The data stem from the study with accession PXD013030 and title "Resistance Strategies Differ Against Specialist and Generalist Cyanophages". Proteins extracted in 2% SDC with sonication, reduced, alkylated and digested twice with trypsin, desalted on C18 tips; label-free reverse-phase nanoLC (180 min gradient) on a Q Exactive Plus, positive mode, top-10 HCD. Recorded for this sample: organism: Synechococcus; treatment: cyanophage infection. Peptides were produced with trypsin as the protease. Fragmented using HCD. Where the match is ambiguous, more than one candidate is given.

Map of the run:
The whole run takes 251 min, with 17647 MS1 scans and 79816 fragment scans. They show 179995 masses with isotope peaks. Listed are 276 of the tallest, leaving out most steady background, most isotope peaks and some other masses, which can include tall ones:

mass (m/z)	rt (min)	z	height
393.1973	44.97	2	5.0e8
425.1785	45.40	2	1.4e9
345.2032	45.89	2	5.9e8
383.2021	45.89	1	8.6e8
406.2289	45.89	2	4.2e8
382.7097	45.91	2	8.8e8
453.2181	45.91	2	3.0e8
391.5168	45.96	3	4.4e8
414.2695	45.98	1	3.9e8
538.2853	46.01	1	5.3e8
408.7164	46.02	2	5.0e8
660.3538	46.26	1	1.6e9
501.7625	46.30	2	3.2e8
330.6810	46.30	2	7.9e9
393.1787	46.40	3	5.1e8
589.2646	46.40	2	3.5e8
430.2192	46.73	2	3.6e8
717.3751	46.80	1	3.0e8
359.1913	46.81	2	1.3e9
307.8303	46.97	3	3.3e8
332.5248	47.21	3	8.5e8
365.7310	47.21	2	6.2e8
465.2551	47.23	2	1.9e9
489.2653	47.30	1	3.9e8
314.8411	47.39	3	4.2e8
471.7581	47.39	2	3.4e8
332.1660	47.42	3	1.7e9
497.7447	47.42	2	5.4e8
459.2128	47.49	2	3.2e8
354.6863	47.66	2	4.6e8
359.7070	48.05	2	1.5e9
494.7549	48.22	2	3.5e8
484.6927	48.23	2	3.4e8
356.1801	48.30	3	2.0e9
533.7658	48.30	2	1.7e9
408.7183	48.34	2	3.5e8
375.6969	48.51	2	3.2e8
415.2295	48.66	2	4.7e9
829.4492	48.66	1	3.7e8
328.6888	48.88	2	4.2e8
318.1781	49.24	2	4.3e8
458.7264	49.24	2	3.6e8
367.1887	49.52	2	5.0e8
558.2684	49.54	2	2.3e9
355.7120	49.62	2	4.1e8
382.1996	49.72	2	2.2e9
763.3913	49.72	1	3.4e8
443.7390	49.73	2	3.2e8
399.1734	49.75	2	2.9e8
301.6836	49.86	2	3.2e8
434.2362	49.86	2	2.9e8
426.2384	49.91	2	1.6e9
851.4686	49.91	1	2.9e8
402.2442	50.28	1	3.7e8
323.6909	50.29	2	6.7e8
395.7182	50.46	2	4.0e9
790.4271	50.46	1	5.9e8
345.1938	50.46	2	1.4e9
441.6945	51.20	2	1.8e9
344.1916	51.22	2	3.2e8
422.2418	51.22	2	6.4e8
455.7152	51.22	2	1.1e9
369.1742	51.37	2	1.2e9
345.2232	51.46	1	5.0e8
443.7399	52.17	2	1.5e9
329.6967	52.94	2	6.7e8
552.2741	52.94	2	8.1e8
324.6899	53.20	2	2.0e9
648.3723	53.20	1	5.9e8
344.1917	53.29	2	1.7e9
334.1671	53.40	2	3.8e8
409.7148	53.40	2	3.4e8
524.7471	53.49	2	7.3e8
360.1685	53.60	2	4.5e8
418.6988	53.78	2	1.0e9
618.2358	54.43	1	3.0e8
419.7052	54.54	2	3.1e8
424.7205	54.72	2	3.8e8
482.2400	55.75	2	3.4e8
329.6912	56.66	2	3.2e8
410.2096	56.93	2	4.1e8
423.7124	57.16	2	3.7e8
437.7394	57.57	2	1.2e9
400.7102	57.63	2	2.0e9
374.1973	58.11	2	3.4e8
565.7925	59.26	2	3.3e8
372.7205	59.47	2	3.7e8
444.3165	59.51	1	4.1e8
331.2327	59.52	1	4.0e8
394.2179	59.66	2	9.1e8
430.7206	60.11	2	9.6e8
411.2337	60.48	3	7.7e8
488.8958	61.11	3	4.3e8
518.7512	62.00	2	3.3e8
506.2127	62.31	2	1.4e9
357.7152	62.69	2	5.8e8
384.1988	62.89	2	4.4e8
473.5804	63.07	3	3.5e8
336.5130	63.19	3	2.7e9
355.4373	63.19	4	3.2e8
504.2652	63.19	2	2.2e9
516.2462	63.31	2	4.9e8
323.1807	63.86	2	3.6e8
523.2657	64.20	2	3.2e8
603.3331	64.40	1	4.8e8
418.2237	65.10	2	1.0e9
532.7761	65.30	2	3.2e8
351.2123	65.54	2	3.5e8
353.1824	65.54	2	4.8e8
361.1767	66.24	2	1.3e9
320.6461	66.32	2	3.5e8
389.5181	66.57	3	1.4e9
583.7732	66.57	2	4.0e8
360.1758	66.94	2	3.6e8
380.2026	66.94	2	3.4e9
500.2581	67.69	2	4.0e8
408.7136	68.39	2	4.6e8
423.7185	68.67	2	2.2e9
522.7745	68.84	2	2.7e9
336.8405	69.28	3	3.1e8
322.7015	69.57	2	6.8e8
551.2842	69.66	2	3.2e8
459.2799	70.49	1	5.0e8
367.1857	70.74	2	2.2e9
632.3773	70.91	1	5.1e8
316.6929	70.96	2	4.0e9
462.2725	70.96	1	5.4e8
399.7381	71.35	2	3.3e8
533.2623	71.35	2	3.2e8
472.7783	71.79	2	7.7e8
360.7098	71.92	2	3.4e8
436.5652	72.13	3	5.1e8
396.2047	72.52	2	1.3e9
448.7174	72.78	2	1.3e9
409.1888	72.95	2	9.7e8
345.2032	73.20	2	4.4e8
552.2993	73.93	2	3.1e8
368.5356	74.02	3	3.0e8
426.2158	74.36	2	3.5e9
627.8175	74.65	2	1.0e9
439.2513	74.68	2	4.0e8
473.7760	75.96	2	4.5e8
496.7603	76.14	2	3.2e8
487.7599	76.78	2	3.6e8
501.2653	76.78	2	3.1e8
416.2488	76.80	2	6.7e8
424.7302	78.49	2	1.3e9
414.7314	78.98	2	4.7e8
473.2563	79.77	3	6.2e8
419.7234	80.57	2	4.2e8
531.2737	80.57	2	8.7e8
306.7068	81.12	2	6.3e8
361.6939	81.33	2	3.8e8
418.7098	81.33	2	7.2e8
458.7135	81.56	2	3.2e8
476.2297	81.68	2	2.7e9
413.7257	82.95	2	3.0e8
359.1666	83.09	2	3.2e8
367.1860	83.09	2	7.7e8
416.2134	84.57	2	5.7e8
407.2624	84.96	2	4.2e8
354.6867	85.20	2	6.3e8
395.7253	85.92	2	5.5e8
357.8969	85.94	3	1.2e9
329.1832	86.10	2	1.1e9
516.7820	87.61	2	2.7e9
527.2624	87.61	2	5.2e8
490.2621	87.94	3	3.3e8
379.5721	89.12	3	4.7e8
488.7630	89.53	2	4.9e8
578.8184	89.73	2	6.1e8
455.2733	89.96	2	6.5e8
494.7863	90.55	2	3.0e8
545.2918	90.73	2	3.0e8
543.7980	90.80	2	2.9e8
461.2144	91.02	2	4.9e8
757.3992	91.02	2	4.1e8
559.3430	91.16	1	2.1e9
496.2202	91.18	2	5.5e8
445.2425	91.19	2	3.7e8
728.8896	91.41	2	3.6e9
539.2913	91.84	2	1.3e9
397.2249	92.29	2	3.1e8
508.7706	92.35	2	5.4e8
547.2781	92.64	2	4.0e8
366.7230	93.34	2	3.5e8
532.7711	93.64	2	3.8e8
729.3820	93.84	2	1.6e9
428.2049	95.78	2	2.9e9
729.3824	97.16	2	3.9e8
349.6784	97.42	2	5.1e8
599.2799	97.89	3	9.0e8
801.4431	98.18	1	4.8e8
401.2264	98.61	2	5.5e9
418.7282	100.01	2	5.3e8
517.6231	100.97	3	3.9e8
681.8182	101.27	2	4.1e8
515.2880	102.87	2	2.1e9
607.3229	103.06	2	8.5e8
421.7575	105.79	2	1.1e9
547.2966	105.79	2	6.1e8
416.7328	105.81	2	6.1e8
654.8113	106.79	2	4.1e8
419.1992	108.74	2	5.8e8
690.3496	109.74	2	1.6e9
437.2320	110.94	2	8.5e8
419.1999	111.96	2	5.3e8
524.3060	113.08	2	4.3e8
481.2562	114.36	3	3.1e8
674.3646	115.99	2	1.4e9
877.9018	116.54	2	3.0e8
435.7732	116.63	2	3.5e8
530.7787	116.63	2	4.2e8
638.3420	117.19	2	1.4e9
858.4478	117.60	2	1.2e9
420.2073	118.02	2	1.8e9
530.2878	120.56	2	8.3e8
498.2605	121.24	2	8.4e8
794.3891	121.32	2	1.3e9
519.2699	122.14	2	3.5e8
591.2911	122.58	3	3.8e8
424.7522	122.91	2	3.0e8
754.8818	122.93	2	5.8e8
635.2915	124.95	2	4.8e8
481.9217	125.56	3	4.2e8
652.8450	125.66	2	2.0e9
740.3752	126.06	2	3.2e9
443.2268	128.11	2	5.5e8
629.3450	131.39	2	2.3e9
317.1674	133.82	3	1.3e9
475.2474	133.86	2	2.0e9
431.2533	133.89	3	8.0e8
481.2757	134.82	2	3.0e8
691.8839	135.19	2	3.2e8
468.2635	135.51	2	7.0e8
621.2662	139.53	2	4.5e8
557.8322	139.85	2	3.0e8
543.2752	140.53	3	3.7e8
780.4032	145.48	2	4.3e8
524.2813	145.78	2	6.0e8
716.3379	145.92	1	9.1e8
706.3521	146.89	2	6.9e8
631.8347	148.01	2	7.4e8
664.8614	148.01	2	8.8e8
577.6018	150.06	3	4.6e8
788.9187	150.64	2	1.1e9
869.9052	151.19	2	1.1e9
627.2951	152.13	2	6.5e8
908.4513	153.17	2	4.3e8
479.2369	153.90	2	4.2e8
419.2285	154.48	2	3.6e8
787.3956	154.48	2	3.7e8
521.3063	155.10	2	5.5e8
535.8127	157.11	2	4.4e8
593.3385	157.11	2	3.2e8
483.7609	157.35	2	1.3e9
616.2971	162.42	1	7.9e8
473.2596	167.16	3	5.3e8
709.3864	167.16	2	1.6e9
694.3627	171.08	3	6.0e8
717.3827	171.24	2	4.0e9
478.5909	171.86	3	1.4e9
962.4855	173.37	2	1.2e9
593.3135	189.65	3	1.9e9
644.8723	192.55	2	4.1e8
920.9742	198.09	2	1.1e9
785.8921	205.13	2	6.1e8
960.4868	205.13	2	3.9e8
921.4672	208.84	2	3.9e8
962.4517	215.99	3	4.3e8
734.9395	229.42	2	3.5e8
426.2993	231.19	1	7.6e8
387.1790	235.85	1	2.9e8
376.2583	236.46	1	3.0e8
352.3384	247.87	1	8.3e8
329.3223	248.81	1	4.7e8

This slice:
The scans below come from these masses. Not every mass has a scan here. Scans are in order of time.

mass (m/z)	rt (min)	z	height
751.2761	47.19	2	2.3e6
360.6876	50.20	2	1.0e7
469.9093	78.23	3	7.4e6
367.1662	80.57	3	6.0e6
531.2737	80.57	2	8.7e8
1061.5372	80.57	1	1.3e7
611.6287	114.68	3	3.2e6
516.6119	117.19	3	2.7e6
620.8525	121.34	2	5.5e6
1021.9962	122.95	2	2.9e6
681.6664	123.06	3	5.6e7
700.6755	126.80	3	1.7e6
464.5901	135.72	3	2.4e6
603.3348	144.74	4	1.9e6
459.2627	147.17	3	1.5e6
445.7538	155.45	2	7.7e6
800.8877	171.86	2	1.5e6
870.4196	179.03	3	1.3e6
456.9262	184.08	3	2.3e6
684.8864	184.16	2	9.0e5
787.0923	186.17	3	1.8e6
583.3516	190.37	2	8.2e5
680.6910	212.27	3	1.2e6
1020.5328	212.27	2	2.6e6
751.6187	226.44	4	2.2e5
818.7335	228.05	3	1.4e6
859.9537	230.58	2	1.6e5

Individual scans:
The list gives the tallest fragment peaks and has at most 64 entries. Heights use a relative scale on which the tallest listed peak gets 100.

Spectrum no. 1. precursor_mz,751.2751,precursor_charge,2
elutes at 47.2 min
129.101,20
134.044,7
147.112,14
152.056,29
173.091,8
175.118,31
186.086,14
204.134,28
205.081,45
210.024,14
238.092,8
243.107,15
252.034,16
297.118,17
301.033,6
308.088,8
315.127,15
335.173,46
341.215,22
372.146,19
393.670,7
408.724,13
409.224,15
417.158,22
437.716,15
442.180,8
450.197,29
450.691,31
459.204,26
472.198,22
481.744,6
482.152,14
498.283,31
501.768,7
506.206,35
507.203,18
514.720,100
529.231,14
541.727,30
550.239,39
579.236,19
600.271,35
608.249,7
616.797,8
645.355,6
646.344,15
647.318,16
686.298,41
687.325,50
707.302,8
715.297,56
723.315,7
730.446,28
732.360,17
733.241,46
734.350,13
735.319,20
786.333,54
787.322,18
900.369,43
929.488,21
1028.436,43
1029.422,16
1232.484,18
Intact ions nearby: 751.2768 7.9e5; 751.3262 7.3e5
Plausible peptides: unassigned

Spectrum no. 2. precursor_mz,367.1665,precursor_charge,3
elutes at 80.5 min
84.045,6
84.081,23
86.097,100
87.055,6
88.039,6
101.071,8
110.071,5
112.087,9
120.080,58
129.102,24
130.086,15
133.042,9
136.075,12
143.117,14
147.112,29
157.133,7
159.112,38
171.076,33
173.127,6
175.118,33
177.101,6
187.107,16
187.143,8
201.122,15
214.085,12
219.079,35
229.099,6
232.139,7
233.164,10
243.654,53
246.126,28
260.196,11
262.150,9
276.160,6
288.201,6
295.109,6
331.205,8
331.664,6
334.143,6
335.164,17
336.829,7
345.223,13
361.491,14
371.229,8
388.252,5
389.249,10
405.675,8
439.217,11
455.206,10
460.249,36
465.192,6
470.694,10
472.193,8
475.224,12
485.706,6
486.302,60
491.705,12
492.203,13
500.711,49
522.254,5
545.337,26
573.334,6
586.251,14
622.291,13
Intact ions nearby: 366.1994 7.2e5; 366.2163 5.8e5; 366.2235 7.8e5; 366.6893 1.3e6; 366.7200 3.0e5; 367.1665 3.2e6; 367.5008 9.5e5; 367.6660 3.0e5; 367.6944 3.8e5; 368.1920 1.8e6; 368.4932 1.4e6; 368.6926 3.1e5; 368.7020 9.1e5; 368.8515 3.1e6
Plausible peptides: none found

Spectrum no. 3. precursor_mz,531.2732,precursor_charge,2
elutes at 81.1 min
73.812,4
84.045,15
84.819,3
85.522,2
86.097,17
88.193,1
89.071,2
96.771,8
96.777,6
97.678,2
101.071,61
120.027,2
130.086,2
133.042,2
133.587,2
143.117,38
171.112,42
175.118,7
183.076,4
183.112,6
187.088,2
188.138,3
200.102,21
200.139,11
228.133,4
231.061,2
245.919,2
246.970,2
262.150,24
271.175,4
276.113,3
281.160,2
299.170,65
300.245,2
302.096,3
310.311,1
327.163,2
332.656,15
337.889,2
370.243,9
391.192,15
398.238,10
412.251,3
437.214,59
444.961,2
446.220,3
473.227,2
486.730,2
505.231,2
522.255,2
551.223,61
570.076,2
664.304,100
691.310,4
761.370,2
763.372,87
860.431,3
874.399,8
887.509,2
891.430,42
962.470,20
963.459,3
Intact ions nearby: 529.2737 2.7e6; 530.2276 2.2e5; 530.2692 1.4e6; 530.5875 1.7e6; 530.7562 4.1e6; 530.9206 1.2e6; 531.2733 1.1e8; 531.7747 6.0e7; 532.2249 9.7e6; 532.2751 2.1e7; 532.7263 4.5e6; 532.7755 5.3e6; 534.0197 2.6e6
Plausible peptides:
* VAQVLC(+57.02)ESR	0.99
Labelled peaks: 175.118 (y1); 262.150 (y2); 391.192 (y3); 551.223 (y4); 276.113 (y4²⁺); 664.304 (y5); 332.656 (y5²⁺); 763.372 (y6); 891.430 (y7); 446.220 (y7²⁺); 962.470 (y8); 171.112 (b2); 299.170 (b3); 398.238 (b4); 874.399 (y7-NH3); 437.214 (y7-H2O²⁺); 473.227 (y8-NH3²⁺); 281.160 (b3-H2O); 143.117 (a2); 271.175 (a3); 370.243 (a4); 200.102 (internal-AQ); 200.139 (internal-QV-CO); 228.133 (internal-QV); 412.251 (internal-AQVL); 84.045 (imm E-H2O); 86.097 (imm L/I); 101.071 (imm Q); 133.042 (imm C(cam))

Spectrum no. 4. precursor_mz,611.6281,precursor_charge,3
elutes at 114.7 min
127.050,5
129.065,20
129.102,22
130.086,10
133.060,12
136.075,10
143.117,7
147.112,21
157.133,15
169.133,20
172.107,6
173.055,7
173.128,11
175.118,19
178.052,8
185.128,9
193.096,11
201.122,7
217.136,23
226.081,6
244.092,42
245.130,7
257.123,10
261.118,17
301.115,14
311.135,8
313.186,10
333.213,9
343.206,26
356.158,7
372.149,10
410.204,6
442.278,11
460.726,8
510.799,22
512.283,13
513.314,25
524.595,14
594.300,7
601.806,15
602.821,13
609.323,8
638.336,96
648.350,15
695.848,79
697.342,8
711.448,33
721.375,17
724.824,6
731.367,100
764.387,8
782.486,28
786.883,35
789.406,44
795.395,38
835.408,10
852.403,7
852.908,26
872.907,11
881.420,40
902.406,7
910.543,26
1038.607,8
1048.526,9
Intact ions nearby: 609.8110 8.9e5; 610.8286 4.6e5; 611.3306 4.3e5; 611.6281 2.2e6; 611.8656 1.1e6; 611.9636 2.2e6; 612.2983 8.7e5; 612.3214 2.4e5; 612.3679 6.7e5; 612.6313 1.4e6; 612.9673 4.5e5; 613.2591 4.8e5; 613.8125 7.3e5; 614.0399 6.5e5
Plausible peptides:
* AGDQADARPVNEFESVK	0.99
Labelled peaks: 147.112 (y1); 333.213 (y3); 609.323 (y5); 852.403 (y7); 1048.526 (y9); 602.821 (y10²⁺); 638.336 (y11²⁺); 695.848 (y12²⁺); 731.367 (y13²⁺); 795.395 (y14²⁺); 852.908 (y15²⁺); 881.420 (y16²⁺); 129.065 (b2); 244.092 (b3); 372.149 (b4); 129.102 (y1-H2O); 130.086 (y1-NH3); 594.300 (y10-NH3²⁺); 786.883 (y14-NH3²⁺); 872.907 (y16-NH3²⁺); 226.081 (b3-H2O); 173.055 (internal-GD); 301.115 (internal-GDQ)
Probably co-isolated: AIQQAVVAVPAR (2+, m/z 611.87): 175.118 (y1); 185.128 (b2); 313.186 (b3); 343.206 (y3); 442.278 (y4); 512.283 (b5); 513.314 (y5); 711.448 (y7); 782.486 (y8); 910.543 (y9); 1038.607 (y10)

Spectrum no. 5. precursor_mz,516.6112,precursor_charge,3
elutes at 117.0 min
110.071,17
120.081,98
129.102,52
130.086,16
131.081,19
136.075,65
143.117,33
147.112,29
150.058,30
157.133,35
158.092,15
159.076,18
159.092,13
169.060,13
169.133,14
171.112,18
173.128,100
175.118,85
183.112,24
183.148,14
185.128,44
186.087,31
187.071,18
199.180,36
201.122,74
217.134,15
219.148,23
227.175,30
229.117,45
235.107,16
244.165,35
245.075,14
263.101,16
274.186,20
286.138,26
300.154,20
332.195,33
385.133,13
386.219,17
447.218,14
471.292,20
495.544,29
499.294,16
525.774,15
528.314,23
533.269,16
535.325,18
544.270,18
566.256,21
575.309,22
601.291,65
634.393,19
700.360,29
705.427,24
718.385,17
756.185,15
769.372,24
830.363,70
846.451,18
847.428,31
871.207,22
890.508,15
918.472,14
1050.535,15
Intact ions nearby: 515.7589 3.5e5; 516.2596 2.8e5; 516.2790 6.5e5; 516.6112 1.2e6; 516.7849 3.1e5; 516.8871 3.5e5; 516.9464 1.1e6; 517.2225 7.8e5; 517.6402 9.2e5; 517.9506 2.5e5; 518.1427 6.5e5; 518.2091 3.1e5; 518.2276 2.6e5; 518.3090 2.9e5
Plausible peptides:
* LDAVVC(+57.02)NAAVYKPK	0.99
Labelled peaks: 147.112 (y1); 244.165 (y2); 535.325 (y4); 634.393 (y5); 705.427 (y6); 890.508 (y8); 1050.535 (y9); 525.774 (y9²⁺); 575.309 (y10²⁺); 229.117 (b2); 300.154 (b3); 129.102 (y1-H2O); 130.086 (y1-NH3); 201.122 (a2); 286.138 (internal-DAV); 136.075 (imm Y)

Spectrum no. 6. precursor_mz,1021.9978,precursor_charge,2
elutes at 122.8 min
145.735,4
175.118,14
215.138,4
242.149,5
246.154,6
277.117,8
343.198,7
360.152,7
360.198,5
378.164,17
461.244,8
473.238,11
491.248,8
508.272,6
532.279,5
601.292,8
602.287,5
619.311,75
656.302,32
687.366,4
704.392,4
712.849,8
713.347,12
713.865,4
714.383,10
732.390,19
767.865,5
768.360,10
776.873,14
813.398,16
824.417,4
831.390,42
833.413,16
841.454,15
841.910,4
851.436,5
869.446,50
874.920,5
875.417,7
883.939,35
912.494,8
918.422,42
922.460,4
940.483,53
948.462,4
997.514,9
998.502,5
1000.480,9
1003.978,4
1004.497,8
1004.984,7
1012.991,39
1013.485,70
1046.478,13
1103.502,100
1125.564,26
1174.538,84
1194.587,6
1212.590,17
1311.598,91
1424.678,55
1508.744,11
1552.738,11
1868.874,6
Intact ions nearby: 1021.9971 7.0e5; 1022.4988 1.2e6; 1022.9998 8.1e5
Plausible peptides:
* FETLQLHAGQSPDSATNAR	0.99
Labelled peaks: 175.118 (y1); 246.154 (y2); 360.198 (y3); 461.244 (y4); 532.279 (y5); 831.390 (y8); 918.422 (y9); 1046.478 (y10); 1103.502 (y11); 1174.538 (y12); 1311.598 (y13); 656.302 (y13²⁺); 1552.738 (y15); 776.873 (y15²⁺); 833.413 (y16²⁺); 883.939 (y17²⁺); 948.462 (y18²⁺); 277.117 (b2); 378.164 (b3); 491.248 (b4); 619.311 (b5); 732.390 (b6); 869.446 (b7); 940.483 (b8); 997.514 (b9); 1125.564 (b10); 1212.590 (b11); 1424.678 (b13); 1868.874 (b18); 767.865 (y15-H2O²⁺); 768.360 (y15-NH3²⁺); 824.417 (y16-H2O²⁺); 875.417 (y17-NH3²⁺); 360.152 (b3-H2O); 473.238 (b4-H2O); 601.292 (b5-H2O); 714.383 (b6-H2O); 851.436 (b7-H2O); 1194.587 (b11-H2O); 704.392 (a6); 841.454 (a7); 912.494 (a8); 1012.991 (precursor-H2O²⁺); 1013.485 (precursor-NH3²⁺); 215.138 (internal-TL); 242.149 (internal-LQ); 343.198 (internal-TLQ)

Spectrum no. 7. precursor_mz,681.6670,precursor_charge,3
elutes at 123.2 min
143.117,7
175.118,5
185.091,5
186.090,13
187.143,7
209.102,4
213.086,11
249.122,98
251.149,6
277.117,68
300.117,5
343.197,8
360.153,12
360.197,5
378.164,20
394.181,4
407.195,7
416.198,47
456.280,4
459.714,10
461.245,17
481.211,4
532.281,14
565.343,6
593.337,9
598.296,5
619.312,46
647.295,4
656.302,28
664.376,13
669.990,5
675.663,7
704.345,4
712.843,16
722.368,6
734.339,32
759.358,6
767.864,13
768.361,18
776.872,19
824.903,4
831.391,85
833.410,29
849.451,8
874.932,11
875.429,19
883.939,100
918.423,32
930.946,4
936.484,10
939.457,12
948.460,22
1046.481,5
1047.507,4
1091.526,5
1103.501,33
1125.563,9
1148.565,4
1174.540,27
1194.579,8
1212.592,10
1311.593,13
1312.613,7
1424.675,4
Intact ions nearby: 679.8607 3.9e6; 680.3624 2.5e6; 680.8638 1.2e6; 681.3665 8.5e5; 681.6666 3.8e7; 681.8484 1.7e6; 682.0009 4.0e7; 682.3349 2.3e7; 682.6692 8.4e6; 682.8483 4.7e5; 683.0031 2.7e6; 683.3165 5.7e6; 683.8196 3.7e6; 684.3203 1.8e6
Same neutral mass as scan 6, at another charge and at about the same time. Recurring here: that scan's y11, y12, y13, y13²⁺, y15²⁺, y16²⁺, y17²⁺ and y18²⁺.
Plausible peptides:
* FETLQLHAGQSPDSATNAR	0.99
Labelled peaks: 175.118 (y1); 360.197 (y3); 461.245 (y4); 532.281 (y5); 734.339 (y7); 831.391 (y8); 416.198 (y8²⁺); 918.423 (y9); 459.714 (y9²⁺); 1046.481 (y10); 1103.501 (y11); 1174.540 (y12); 1311.593 (y13); 656.302 (y13²⁺); 776.872 (y15²⁺); 833.410 (y16²⁺); 883.939 (y17²⁺); 948.460 (y18²⁺); 277.117 (b2); 378.164 (b3); 619.312 (b5); 1125.563 (b10); 1212.592 (b11); 1424.675 (b13); 712.843 (b13²⁺); 407.195 (y8-H2O²⁺); 647.295 (y13-H2O²⁺); 767.864 (y15-H2O²⁺); 768.361 (y15-NH3²⁺); 824.903 (y16-NH3²⁺); 874.932 (y17-H2O²⁺); 875.429 (y17-NH3²⁺); 939.457 (y18-H2O²⁺); 360.153 (b3-H2O); 1194.579 (b11-H2O); 249.122 (a2); 675.663 (precursor-H2O³⁺); 185.091 (internal-SP); 209.102 (internal-HA); 213.086 (internal-PD); 251.149 (internal-LH); 300.117 (internal-SPD); 343.197 (internal-TLQ); 394.181 (internal-HAGQ); 456.280 (internal-TLQL)

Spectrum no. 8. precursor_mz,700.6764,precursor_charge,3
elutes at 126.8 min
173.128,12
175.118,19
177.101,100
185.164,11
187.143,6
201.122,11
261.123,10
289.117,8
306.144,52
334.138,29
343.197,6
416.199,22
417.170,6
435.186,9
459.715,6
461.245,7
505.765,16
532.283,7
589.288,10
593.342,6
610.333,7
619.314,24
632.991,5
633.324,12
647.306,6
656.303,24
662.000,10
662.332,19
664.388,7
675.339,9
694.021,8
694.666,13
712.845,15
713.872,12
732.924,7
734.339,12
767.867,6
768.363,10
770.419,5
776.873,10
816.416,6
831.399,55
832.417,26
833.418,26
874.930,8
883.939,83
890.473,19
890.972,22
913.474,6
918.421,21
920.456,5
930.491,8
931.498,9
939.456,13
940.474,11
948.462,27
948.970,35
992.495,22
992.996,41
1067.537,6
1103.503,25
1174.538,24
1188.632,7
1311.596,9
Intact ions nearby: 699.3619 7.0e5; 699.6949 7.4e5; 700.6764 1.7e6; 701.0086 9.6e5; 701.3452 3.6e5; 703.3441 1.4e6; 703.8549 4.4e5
Against scan 6, this peptide measures about 57.03 Da heavier. The peaks in common include that scan's y11, y12, y13, y13²⁺, y15²⁺, y16²⁺, y17²⁺ and y18²⁺. Moved by the same mass: that scan's b2 to 334.138, b3 to 435.186.
Plausible peptides:
* (+57.02)-FETLQLHAGQSPDSATNAR	0.70
* FE(+57.02)TLQLHAGQSPDSATNAR	0.10
The fragments leave the site open.
Labelled peaks for the first candidate: 175.118 (y1); 461.245 (y4); 532.283 (y5); 619.314 (y6); 734.339 (y7); 831.399 (y8); 416.199 (y8²⁺); 918.421 (y9); 459.715 (y9²⁺); 1103.503 (y11); 1174.538 (y12); 1311.596 (y13); 656.303 (y13²⁺); 712.845 (y14²⁺); 776.873 (y15²⁺); 833.418 (y16²⁺); 883.939 (y17²⁺); 948.462 (y18²⁺); 334.138 (b2); 435.186 (b3); 767.867 (y15-H2O²⁺); 768.363 (y15-NH3²⁺); 874.930 (y17-H2O²⁺); 939.456 (y18-H2O²⁺); 177.101 (a1); 306.144 (a2); 694.666 (precursor-H2O³⁺); 343.197 (internal-TLQ); 948.970 (y18²⁺+i)

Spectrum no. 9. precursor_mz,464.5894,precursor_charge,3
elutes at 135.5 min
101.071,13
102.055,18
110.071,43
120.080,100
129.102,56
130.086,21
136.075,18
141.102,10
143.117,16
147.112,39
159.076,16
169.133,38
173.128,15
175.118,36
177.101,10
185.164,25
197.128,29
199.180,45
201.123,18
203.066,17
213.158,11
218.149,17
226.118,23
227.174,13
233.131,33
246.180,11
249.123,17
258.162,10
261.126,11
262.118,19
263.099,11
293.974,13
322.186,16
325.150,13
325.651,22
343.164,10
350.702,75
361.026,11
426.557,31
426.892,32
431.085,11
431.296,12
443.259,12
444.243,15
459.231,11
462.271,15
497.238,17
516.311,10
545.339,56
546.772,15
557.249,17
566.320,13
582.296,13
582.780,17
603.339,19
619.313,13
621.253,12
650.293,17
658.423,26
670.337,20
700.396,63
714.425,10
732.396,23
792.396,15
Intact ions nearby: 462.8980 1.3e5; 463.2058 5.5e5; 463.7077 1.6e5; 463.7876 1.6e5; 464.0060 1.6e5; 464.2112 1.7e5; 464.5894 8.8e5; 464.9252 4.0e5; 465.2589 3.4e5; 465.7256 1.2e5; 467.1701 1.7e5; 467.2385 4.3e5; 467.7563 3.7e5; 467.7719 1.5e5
Plausible peptides:
* M(+15.99)LTGSDLLNK(+57.02)VK	0.90
Labelled peaks: 147.112 (y1); 246.180 (y2); 431.296 (y3); 545.339 (y4); 658.423 (y5); 566.320 (y10²⁺); 261.126 (b2); 621.253 (b6); 129.102 (y1-H2O); 130.086 (y1-NH3); 197.128 (b2-CH4SO); 670.337 (b7-CH4SO); 233.131 (a2); 443.259 (precursor-CH4SO³⁺)

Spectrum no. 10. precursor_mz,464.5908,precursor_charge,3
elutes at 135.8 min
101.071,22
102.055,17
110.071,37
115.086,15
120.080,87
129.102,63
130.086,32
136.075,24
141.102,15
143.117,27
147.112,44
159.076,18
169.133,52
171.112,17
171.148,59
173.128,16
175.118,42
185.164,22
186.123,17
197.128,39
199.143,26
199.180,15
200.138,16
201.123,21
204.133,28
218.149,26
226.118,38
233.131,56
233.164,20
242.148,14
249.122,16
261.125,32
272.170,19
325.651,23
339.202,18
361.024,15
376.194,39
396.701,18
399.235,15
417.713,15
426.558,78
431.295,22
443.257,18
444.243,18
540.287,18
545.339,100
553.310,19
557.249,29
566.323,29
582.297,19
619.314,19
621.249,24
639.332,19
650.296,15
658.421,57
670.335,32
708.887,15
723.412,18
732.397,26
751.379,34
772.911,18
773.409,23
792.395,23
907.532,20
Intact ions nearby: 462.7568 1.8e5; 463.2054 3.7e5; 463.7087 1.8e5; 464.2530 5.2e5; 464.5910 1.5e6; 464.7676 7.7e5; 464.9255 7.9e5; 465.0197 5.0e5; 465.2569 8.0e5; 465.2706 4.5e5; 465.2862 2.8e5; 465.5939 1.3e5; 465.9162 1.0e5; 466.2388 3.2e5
Same precursor as scan 9 and at about the same time. The peaks in common include scan 9's b2, b6, y1, y3, y4, y5 and y10²⁺.
Plausible peptides:
* M(+15.99)LTGSDLLNK(+57.02)VK	0.75
Labelled peaks: 147.112 (y1); 431.295 (y3); 545.339 (y4); 658.421 (y5); 566.323 (y10²⁺); 261.125 (b2); 621.249 (b6); 129.102 (y1-H2O); 130.086 (y1-NH3); 197.128 (b2-CH4SO); 670.335 (b7-CH4SO); 233.131 (a2); 443.257 (precursor-CH4SO³⁺); 399.235 (internal-NK(+57.02)V)

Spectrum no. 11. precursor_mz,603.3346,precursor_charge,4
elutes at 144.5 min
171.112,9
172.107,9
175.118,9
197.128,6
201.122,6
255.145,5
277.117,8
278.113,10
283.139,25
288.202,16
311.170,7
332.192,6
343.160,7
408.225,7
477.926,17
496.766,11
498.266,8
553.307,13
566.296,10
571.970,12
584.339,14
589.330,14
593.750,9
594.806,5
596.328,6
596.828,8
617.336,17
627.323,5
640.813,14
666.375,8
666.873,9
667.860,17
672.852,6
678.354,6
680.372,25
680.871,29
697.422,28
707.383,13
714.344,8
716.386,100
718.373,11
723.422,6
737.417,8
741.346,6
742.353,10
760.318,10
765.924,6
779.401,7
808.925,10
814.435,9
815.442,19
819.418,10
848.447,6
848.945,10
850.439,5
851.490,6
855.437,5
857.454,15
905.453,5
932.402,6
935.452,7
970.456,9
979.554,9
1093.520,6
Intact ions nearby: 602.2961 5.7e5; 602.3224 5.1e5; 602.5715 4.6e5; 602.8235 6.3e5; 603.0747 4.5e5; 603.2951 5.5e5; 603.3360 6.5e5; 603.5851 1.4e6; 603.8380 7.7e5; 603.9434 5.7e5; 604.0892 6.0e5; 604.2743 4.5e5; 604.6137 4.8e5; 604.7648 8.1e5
Plausible peptides:
* LKQDVIPGQPTQLSFTATRPGR	0.90
Labelled peaks: 175.118 (y1); 496.766 (y9²⁺); 553.307 (y10²⁺); 617.336 (y11²⁺); 667.860 (y12²⁺); 716.386 (y13²⁺); 477.926 (y13³⁺); 808.925 (y15²⁺); 857.454 (y16²⁺); 571.970 (y16³⁺); 584.339 (b5); 697.422 (b6); 851.490 (b8); 979.554 (b9); 589.330 (b11²⁺); 707.383 (y13-H2O²⁺); 848.447 (y16-H2O²⁺); 848.945 (y16-NH3²⁺); 201.122 (internal-LS); 283.139 (internal-PGQ); 343.160 (internal-QDV)

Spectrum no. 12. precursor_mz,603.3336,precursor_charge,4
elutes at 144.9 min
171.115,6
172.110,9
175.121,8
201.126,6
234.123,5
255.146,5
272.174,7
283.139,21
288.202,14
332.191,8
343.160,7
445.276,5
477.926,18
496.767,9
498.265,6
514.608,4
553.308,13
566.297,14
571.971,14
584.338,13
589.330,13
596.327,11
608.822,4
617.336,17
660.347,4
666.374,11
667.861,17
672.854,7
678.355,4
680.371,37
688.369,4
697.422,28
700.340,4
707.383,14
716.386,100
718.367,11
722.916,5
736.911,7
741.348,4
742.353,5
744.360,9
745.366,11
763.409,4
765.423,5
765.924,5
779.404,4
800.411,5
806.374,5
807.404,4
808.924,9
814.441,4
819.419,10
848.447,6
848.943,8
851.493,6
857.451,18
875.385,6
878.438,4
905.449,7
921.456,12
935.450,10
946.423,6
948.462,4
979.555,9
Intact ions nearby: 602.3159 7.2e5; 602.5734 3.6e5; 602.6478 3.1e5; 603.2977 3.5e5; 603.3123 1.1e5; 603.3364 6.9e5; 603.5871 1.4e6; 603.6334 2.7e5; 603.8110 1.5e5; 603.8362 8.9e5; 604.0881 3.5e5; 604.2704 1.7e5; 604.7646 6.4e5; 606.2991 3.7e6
The same precursor as scan 11 and at about the same time. Recurring here: scan 11's y10²⁺, y11²⁺, y12²⁺, y13²⁺, y13³⁺, y15²⁺, y16²⁺ and y16³⁺.
Plausible peptides:
* LKQDVIPGQPTQLSFTATRPGR	0.90
Labelled peaks: 496.767 (y9²⁺); 553.308 (y10²⁺); 617.336 (y11²⁺); 667.861 (y12²⁺); 716.386 (y13²⁺); 477.926 (y13³⁺); 808.924 (y15²⁺); 857.451 (y16²⁺); 571.971 (y16³⁺); 584.338 (b5); 697.422 (b6); 851.493 (b8); 979.555 (b9); 589.330 (b11²⁺); 608.822 (y11-NH3²⁺); 707.383 (y13-H2O²⁺); 800.411 (y15-NH3²⁺); 848.447 (y16-H2O²⁺); 848.943 (y16-NH3²⁺); 283.139 (internal-PGQ); 343.160 (internal-QDV)

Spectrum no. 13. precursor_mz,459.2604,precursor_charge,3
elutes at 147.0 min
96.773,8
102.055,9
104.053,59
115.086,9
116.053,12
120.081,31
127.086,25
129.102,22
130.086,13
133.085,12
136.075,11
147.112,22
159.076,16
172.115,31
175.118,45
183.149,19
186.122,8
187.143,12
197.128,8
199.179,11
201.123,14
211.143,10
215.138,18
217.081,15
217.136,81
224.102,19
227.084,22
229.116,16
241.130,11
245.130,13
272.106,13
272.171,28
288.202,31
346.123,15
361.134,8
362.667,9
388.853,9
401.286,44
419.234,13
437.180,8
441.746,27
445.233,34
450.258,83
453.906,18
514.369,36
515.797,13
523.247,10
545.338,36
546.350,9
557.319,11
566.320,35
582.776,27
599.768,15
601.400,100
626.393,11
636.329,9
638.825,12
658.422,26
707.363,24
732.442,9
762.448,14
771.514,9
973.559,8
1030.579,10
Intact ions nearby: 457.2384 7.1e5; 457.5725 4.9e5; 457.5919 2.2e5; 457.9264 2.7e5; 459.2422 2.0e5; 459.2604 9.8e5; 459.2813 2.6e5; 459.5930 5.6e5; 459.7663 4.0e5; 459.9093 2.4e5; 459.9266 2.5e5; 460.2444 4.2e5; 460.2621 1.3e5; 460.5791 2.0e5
Compared with scan 9, the neutral mass is about 15.99 Da lighter. The peaks in common include scan 9's y1, y4, y5 and y10²⁺.
Plausible peptides:
* MLTGSDLLNK(+57.02)VK	0.70
Labelled peaks: 147.112 (y1); 545.338 (y4); 658.422 (y5); 771.514 (y6); 973.559 (y8); 1030.579 (y9); 515.797 (y9²⁺); 566.320 (y10²⁺); 245.130 (b2); 129.102 (y1-H2O); 130.086 (y1-NH3); 557.319 (y10-H2O²⁺); 217.136 (a2); 361.134 (internal-TGSD); 104.053 (imm M)

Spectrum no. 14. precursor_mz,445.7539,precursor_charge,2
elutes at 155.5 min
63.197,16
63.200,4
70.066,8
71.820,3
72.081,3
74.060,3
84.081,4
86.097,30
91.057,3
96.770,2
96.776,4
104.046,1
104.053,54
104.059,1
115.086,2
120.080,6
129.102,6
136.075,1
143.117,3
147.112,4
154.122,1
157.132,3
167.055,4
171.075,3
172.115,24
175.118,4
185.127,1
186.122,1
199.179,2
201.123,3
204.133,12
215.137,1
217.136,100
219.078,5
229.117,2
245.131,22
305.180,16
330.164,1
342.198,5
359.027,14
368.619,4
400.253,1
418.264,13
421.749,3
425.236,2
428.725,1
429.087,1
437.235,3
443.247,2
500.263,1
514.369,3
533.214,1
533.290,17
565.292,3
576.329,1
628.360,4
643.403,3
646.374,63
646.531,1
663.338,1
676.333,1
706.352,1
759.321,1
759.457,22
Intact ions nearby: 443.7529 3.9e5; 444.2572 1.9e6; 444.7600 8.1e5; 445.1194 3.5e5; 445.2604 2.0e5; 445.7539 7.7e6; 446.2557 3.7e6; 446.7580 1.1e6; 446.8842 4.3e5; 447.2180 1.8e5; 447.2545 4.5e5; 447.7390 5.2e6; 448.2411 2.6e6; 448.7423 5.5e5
Plausible peptides:
* MLLDLTGK	0.99
Labelled peaks: 147.112 (y1); 204.133 (y2); 305.180 (y3); 418.264 (y4); 533.290 (y5); 646.374 (y6); 759.457 (y7); 245.131 (b2); 129.102 (y1-H2O); 186.122 (y2-H2O); 400.253 (y4-H2O); 201.123 (y4-NH3²⁺); 628.360 (y6-H2O); 217.136 (a2); 437.235 (precursor-NH3²⁺); 215.137 (internal-LT); 229.117 (internal-LD); 330.164 (internal-DLT); 342.198 (internal-LLD); 443.247 (internal-LDLT); 74.060 (imm T); 84.081 (imm K-NH3); 86.097 (imm L/I); 104.053 (imm M)

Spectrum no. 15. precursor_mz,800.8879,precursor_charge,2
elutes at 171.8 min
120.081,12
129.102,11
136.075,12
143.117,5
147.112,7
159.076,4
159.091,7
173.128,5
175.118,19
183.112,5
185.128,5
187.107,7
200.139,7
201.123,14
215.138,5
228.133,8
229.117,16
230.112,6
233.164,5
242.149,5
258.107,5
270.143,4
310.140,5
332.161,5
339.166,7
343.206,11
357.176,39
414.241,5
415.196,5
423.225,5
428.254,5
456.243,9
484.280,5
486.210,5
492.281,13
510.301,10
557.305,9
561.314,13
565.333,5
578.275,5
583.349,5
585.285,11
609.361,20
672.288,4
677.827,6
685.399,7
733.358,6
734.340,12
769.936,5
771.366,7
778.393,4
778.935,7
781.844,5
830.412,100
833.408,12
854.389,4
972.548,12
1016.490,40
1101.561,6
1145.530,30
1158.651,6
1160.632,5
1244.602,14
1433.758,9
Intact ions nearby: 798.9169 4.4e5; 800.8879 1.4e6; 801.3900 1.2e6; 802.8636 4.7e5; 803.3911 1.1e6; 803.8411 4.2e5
Plausible peptides:
* VEQVEWPGDFAPAR	0.99
Labelled peaks: 175.118 (y1); 343.206 (y3); 414.241 (y4); 561.314 (y5); 733.358 (y7); 830.412 (y8); 1016.490 (y9); 1145.530 (y10); 1244.602 (y11); 229.117 (b2); 357.176 (b3); 456.243 (b4); 585.285 (b5); 771.366 (b6); 677.827 (y12-H2O²⁺); 339.166 (b3-H2O); 201.123 (a2); 200.139 (internal-QV-CO); 228.133 (internal-QV); 230.112 (internal-EQ-CO); 258.107 (internal-EQ); 415.196 (internal-VEW); 120.081 (imm F); 159.091 (imm W)

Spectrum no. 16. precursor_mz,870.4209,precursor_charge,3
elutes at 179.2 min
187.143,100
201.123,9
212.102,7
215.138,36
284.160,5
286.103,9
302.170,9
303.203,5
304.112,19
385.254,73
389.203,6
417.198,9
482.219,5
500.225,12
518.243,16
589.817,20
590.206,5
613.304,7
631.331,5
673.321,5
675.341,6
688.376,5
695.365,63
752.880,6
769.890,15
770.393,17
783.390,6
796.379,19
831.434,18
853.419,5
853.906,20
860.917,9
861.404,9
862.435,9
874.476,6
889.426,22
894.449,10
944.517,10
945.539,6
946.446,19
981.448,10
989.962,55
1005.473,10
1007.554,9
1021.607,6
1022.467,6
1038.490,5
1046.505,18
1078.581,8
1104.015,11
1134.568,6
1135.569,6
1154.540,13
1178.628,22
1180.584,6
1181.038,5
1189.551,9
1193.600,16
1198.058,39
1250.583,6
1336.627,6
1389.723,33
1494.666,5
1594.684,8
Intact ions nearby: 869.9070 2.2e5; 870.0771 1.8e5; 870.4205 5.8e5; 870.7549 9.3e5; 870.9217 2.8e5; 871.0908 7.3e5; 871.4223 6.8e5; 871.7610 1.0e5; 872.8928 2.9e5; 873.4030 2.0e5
Plausible peptides:
* TISTDISNADSDPNPHIW(+31.99)LDPIR	0.85
Labelled peaks: 385.254 (y3); 831.434 (y6); 944.517 (y7); 1178.628 (y9); 589.817 (y9²⁺); 1389.723 (y11); 695.365 (y11²⁺); 752.880 (y12²⁺); 853.906 (y14²⁺); 889.426 (y15²⁺); 946.446 (y16²⁺); 989.962 (y17²⁺); 1046.505 (y18²⁺); 1104.015 (y19²⁺); 1154.540 (y20²⁺); 1198.058 (y21²⁺); 215.138 (b2); 302.170 (b3); 518.243 (b5); 631.331 (b6); 981.448 (y17-NH3²⁺); 1189.551 (y21-NH3²⁺); 284.160 (b3-H2O); 187.143 (a2); 201.123 (internal-IS); 212.102 (internal-PN); 286.103 (internal-STD-H2O); 304.112 (internal-STD); 417.198 (internal-ISTD)

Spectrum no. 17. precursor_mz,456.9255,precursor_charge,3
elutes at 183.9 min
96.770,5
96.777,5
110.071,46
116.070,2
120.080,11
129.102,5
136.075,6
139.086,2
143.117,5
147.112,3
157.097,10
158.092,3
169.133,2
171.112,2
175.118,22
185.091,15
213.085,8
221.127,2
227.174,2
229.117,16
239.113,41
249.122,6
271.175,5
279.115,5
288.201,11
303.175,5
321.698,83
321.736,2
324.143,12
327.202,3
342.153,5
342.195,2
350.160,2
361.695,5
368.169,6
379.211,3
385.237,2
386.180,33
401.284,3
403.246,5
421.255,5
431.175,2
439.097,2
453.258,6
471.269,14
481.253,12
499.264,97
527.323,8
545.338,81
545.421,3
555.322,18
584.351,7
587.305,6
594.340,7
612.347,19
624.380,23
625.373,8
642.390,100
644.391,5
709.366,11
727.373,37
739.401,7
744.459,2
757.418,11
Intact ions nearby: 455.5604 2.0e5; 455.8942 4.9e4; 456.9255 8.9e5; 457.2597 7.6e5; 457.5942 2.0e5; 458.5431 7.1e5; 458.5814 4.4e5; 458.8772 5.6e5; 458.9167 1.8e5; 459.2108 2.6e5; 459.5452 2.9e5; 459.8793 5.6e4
Plausible peptides:
* HTFLIDPSGILR	0.99
Labelled peaks: 175.118 (y1); 288.201 (y2); 401.284 (y3); 545.338 (y5); 642.390 (y6); 321.698 (y6²⁺); 757.418 (y7); 379.211 (y7²⁺); 239.113 (b2); 386.180 (b3); 499.264 (b4); 612.347 (b5); 727.373 (b6); 158.092 (y1-NH3); 271.175 (y2-NH3); 527.323 (y5-H2O); 624.380 (y6-H2O); 739.401 (y7-H2O); 368.169 (b3-H2O); 481.253 (b4-H2O); 594.340 (b5-H2O); 709.366 (b6-H2O); 471.269 (a4); 584.351 (a5); 143.117 (internal-GI-CO); 157.097 (internal-PS-CO); 171.112 (internal-GI); 185.091 (internal-PS); 213.085 (internal-DP); 221.127 (internal-TF-CO); 227.174 (internal-LI); 229.117 (internal-ID); 249.122 (internal-TF); 110.071 (imm H); 120.080 (imm F)

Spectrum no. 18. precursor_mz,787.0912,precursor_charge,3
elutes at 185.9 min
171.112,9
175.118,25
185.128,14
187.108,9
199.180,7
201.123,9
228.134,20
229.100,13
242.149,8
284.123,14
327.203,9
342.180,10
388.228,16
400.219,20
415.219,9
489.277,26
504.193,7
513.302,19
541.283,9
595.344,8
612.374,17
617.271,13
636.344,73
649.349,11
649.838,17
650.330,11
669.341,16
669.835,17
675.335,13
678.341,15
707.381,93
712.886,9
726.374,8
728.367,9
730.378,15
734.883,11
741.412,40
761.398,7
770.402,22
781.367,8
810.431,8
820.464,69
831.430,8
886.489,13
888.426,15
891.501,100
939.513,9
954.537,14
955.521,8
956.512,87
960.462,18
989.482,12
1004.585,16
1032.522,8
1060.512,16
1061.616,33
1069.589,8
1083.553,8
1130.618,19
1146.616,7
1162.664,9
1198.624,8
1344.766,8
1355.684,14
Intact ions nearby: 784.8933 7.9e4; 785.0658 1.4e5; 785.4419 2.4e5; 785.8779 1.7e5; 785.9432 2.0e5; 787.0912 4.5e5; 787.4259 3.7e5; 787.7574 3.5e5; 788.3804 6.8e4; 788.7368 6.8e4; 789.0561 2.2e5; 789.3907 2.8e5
Plausible peptides:
* (+57.02)-DKVIVEPTSGNTGIALAFTAAAR	0.45
* DK(+57.02)VIVEPTSGNTGIALAFTAAAR	0.25
* D(+57.02)KVIVEPTSGNTGIALAFTAAAR	0.05
The fragments leave the site open.
Labelled peaks for the first candidate: 175.118 (y1); 388.228 (y4); 489.277 (y5); 636.344 (y6); 707.381 (y7); 820.464 (y8); 891.501 (y9); 1004.585 (y10); 1061.616 (y11); 1162.664 (y12); 761.398 (y16²⁺); 400.219 (b3); 513.302 (b4); 612.374 (b5); 741.412 (b6); 939.513 (b8); 1083.553 (b10); 649.838 (b12²⁺); 1355.684 (b13); 678.341 (b13²⁺); 734.883 (b14²⁺); 770.402 (b15²⁺); 284.123 (b2-NH3); 595.344 (b5-NH3); 669.341 (b13-H2O²⁺); 669.835 (b13-NH3²⁺); 726.374 (b14-NH3²⁺); 171.112 (internal-GI); 185.128 (internal-IA); 242.149 (internal-GIA)

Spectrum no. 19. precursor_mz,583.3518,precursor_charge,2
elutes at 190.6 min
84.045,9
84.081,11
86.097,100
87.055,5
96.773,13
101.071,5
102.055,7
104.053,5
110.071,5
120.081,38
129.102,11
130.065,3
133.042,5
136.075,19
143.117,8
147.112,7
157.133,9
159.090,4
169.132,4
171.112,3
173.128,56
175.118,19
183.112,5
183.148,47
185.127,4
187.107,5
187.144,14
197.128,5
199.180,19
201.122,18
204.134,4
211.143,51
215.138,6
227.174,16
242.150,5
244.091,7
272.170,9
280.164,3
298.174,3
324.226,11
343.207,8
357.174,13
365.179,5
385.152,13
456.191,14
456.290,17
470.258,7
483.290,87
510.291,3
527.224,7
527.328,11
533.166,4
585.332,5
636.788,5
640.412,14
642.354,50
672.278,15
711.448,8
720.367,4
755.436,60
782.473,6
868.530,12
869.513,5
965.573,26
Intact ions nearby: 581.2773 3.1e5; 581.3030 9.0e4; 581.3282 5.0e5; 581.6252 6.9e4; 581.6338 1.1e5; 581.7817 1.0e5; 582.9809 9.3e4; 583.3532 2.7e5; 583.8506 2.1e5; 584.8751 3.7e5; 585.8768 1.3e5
Plausible peptides:
* SIPLLGEIAPR	0.99
Labelled peaks: 175.118 (y1); 272.170 (y2); 343.207 (y3); 456.290 (y4); 585.332 (y5); 642.354 (y6); 755.436 (y7); 965.573 (y9); 483.290 (y9²⁺); 201.122 (b2); 298.174 (b3); 183.112 (b2-H2O); 280.164 (b3-H2O); 173.128 (a2); 143.117 (internal-LG-CO); 157.133 (internal-IA-CO); 171.112 (internal-LG); 183.148 (internal-IP-CO); 185.127 (internal-IA); 199.180 (internal-LL-CO); 211.143 (internal-IP); 227.174 (internal-LL); 324.226 (internal-IPL); 510.291 (internal-PLLGE); 84.045 (imm E-H2O); 86.097 (imm L/I); 102.055 (imm E)

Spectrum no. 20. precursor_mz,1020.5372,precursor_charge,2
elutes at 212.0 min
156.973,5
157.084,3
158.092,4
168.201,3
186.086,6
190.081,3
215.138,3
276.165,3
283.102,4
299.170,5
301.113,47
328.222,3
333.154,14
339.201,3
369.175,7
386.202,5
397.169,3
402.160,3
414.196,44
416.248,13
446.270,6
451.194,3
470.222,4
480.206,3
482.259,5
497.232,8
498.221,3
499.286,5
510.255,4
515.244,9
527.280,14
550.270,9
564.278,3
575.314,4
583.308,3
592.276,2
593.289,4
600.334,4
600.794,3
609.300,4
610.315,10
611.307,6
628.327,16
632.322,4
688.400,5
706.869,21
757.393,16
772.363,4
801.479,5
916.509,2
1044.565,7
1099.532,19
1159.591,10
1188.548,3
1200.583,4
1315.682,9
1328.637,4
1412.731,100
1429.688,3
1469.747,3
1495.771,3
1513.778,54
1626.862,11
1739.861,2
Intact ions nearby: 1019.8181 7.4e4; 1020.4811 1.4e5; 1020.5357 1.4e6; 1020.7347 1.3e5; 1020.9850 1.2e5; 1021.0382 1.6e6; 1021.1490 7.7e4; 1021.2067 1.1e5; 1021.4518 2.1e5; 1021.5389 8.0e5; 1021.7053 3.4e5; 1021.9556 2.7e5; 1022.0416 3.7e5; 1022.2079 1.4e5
Plausible peptides:
* DGQLITPGVDQDILEGITR	0.99
Labelled peaks: 276.165 (y2); 446.270 (y4); 575.314 (y5); 688.400 (y6); 801.479 (y7); 916.509 (y8); 1044.565 (y9); 1159.591 (y10); 1315.682 (y12); 1412.731 (y13); 706.869 (y13²⁺); 1513.778 (y14); 757.393 (y14²⁺); 1626.862 (y15); 301.113 (b3); 414.196 (b4); 527.280 (b5); 628.327 (b6); 158.092 (y1-NH3); 1495.771 (y14-H2O); 283.102 (b3-H2O); 397.169 (b4-NH3); 510.255 (b5-NH3); 610.315 (b6-H2O); 386.202 (a4); 499.286 (a5); 600.334 (a6); 186.086 (internal-GQ); 215.138 (internal-IT); 299.170 (internal-GQL); 328.222 (internal-LIT); 369.175 (internal-PGVD); 497.232 (internal-PGVDQ)

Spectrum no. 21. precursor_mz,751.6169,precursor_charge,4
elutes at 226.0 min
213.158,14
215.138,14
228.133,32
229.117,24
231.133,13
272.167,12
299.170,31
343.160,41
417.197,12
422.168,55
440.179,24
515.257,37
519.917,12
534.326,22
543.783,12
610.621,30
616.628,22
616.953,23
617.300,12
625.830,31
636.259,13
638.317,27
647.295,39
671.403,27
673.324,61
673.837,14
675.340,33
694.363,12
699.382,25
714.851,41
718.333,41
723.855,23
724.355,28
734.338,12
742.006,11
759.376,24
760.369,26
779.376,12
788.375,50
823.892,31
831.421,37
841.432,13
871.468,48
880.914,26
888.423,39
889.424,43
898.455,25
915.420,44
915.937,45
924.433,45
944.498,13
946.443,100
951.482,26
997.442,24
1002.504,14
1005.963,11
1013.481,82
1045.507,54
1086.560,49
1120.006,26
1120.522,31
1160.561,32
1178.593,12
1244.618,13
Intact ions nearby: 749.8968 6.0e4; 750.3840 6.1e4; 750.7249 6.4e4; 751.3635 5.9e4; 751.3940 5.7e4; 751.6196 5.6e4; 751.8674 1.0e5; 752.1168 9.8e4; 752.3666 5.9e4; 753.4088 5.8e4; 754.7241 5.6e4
Plausible peptides:
* HIK(+57.02)SNHGLSGDAATEANSYIDYAINALT	0.10
* HIKSNH(+57.02)GLSGDAATEANSYIDYAINALT	0.10
* H(+57.02)IKSNHGLSGDAATEANSYIDYAINALT	0.10
* (+57.02)-HIKSNHGLSGDAATEANSYIDYAINALT	0.05
The fragments leave the site open.
Labelled peaks for the first candidate: 831.421 (b7); 944.498 (b8); 673.324 (b13²⁺); 723.855 (b14²⁺); 788.375 (b15²⁺); 823.892 (b16²⁺); 880.914 (b17²⁺); 924.433 (b18²⁺); 616.628 (b18³⁺); 1005.963 (b19²⁺); 1120.006 (b21²⁺); 215.138 (y2-H2O); 714.851 (b14-H2O²⁺); 779.376 (b15-H2O²⁺); 915.420 (b18-H2O²⁺); 915.937 (b18-NH3²⁺); 997.442 (b19-NH3²⁺); 299.170 (internal-AIN); 724.355 (b14²⁺+i)

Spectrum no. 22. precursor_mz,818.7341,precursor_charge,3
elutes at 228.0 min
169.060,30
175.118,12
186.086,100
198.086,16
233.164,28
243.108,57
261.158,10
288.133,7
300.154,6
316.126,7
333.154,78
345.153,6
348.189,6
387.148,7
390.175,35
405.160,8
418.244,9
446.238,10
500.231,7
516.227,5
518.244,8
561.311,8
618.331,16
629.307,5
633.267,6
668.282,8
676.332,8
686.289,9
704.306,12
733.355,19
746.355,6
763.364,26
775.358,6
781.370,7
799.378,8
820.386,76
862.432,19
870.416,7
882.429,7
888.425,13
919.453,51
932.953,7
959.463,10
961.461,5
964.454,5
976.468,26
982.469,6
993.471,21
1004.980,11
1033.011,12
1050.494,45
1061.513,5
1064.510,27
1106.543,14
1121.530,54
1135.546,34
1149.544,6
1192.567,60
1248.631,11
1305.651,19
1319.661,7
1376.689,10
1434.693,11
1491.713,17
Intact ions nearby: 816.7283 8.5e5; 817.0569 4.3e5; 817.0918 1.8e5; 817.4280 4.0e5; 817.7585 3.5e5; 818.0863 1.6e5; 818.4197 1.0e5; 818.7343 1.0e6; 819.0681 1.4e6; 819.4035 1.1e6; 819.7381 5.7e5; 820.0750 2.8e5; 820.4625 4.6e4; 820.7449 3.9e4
Plausible peptides: no confident match

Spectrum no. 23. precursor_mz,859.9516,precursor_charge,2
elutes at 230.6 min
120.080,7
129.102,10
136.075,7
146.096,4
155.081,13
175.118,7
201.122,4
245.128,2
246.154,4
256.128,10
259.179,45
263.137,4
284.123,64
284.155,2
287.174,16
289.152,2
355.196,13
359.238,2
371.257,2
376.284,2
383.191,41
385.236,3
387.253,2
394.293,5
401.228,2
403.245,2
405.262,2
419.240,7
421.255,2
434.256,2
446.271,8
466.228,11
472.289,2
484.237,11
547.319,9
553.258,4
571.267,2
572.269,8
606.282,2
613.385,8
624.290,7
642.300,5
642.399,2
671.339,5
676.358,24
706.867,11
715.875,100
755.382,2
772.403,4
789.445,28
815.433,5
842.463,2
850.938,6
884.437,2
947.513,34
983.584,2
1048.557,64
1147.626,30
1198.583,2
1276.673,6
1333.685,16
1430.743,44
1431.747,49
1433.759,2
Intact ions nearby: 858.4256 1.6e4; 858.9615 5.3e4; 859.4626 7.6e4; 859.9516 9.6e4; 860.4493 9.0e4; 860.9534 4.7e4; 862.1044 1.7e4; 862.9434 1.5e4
Plausible peptides:
* (+27.99)-FLPGEVTSAIETSLAR	0.85
Labelled peaks: 175.118 (y1); 246.154 (y2); 359.238 (y3); 446.271 (y4); 547.319 (y5); 676.358 (y6); 789.445 (y7); 947.513 (y9); 1048.557 (y10); 1147.626 (y11); 1276.673 (y12); 1333.685 (y13); 1430.743 (y14); 715.875 (y14²⁺); 289.152 (b2); 572.269 (b5); 671.339 (b6); 842.463 (y8-H2O); 706.867 (y14-H2O²⁺); 850.938 (precursor-H2O²⁺); 155.081 (internal-PG); 201.122 (internal-VT); 284.123 (internal-PGE); 383.191 (internal-PGEV); 484.237 (internal-PGEVT); 571.267 (internal-PGEVTS); 120.080 (imm F); 1431.747 (y14+i)

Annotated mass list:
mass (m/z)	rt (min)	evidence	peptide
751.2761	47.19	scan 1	unknown
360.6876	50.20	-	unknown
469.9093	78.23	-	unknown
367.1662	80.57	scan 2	unknown
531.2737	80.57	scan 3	VAQVLC(+57.02)ESR
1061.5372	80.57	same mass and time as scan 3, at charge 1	VAQVLC(+57.02)ESR
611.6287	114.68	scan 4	AGDQADARPVNEFESVK
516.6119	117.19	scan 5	LDAVVC(+57.02)NAAVYKPK
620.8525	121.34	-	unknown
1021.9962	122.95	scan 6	FETLQLHAGQSPDSATNAR
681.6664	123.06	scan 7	FETLQLHAGQSPDSATNAR
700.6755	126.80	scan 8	(+57.02)-FETLQLHAGQSPDSATNAR (uncertain)
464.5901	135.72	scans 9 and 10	M(+15.99)LTGSDLLNK(+57.02)VK
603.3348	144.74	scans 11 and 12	LKQDVIPGQPTQLSFTATRPGR
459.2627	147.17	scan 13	MLTGSDLLNK(+57.02)VK (uncertain)
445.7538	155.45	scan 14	MLLDLTGK
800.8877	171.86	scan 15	VEQVEWPGDFAPAR
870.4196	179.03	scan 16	TISTDISNADSDPNPHIW(+31.99)LDPIR
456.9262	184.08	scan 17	HTFLIDPSGILR
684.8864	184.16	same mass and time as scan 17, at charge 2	HTFLIDPSGILR
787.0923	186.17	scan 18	(+57.02)-DKVIVEPTSGNTGIALAFTAAAR (only a guess)
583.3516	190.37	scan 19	SIPLLGEIAPR
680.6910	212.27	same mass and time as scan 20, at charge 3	DGQLITPGVDQDILEGITR
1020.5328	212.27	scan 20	DGQLITPGVDQDILEGITR
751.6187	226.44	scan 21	HIK(+57.02)SNHGLSGDAATEANSYIDYAINALT (only a guess)
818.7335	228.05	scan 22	unknown
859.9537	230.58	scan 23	(+27.99)-FLPGEVTSAIETSLAR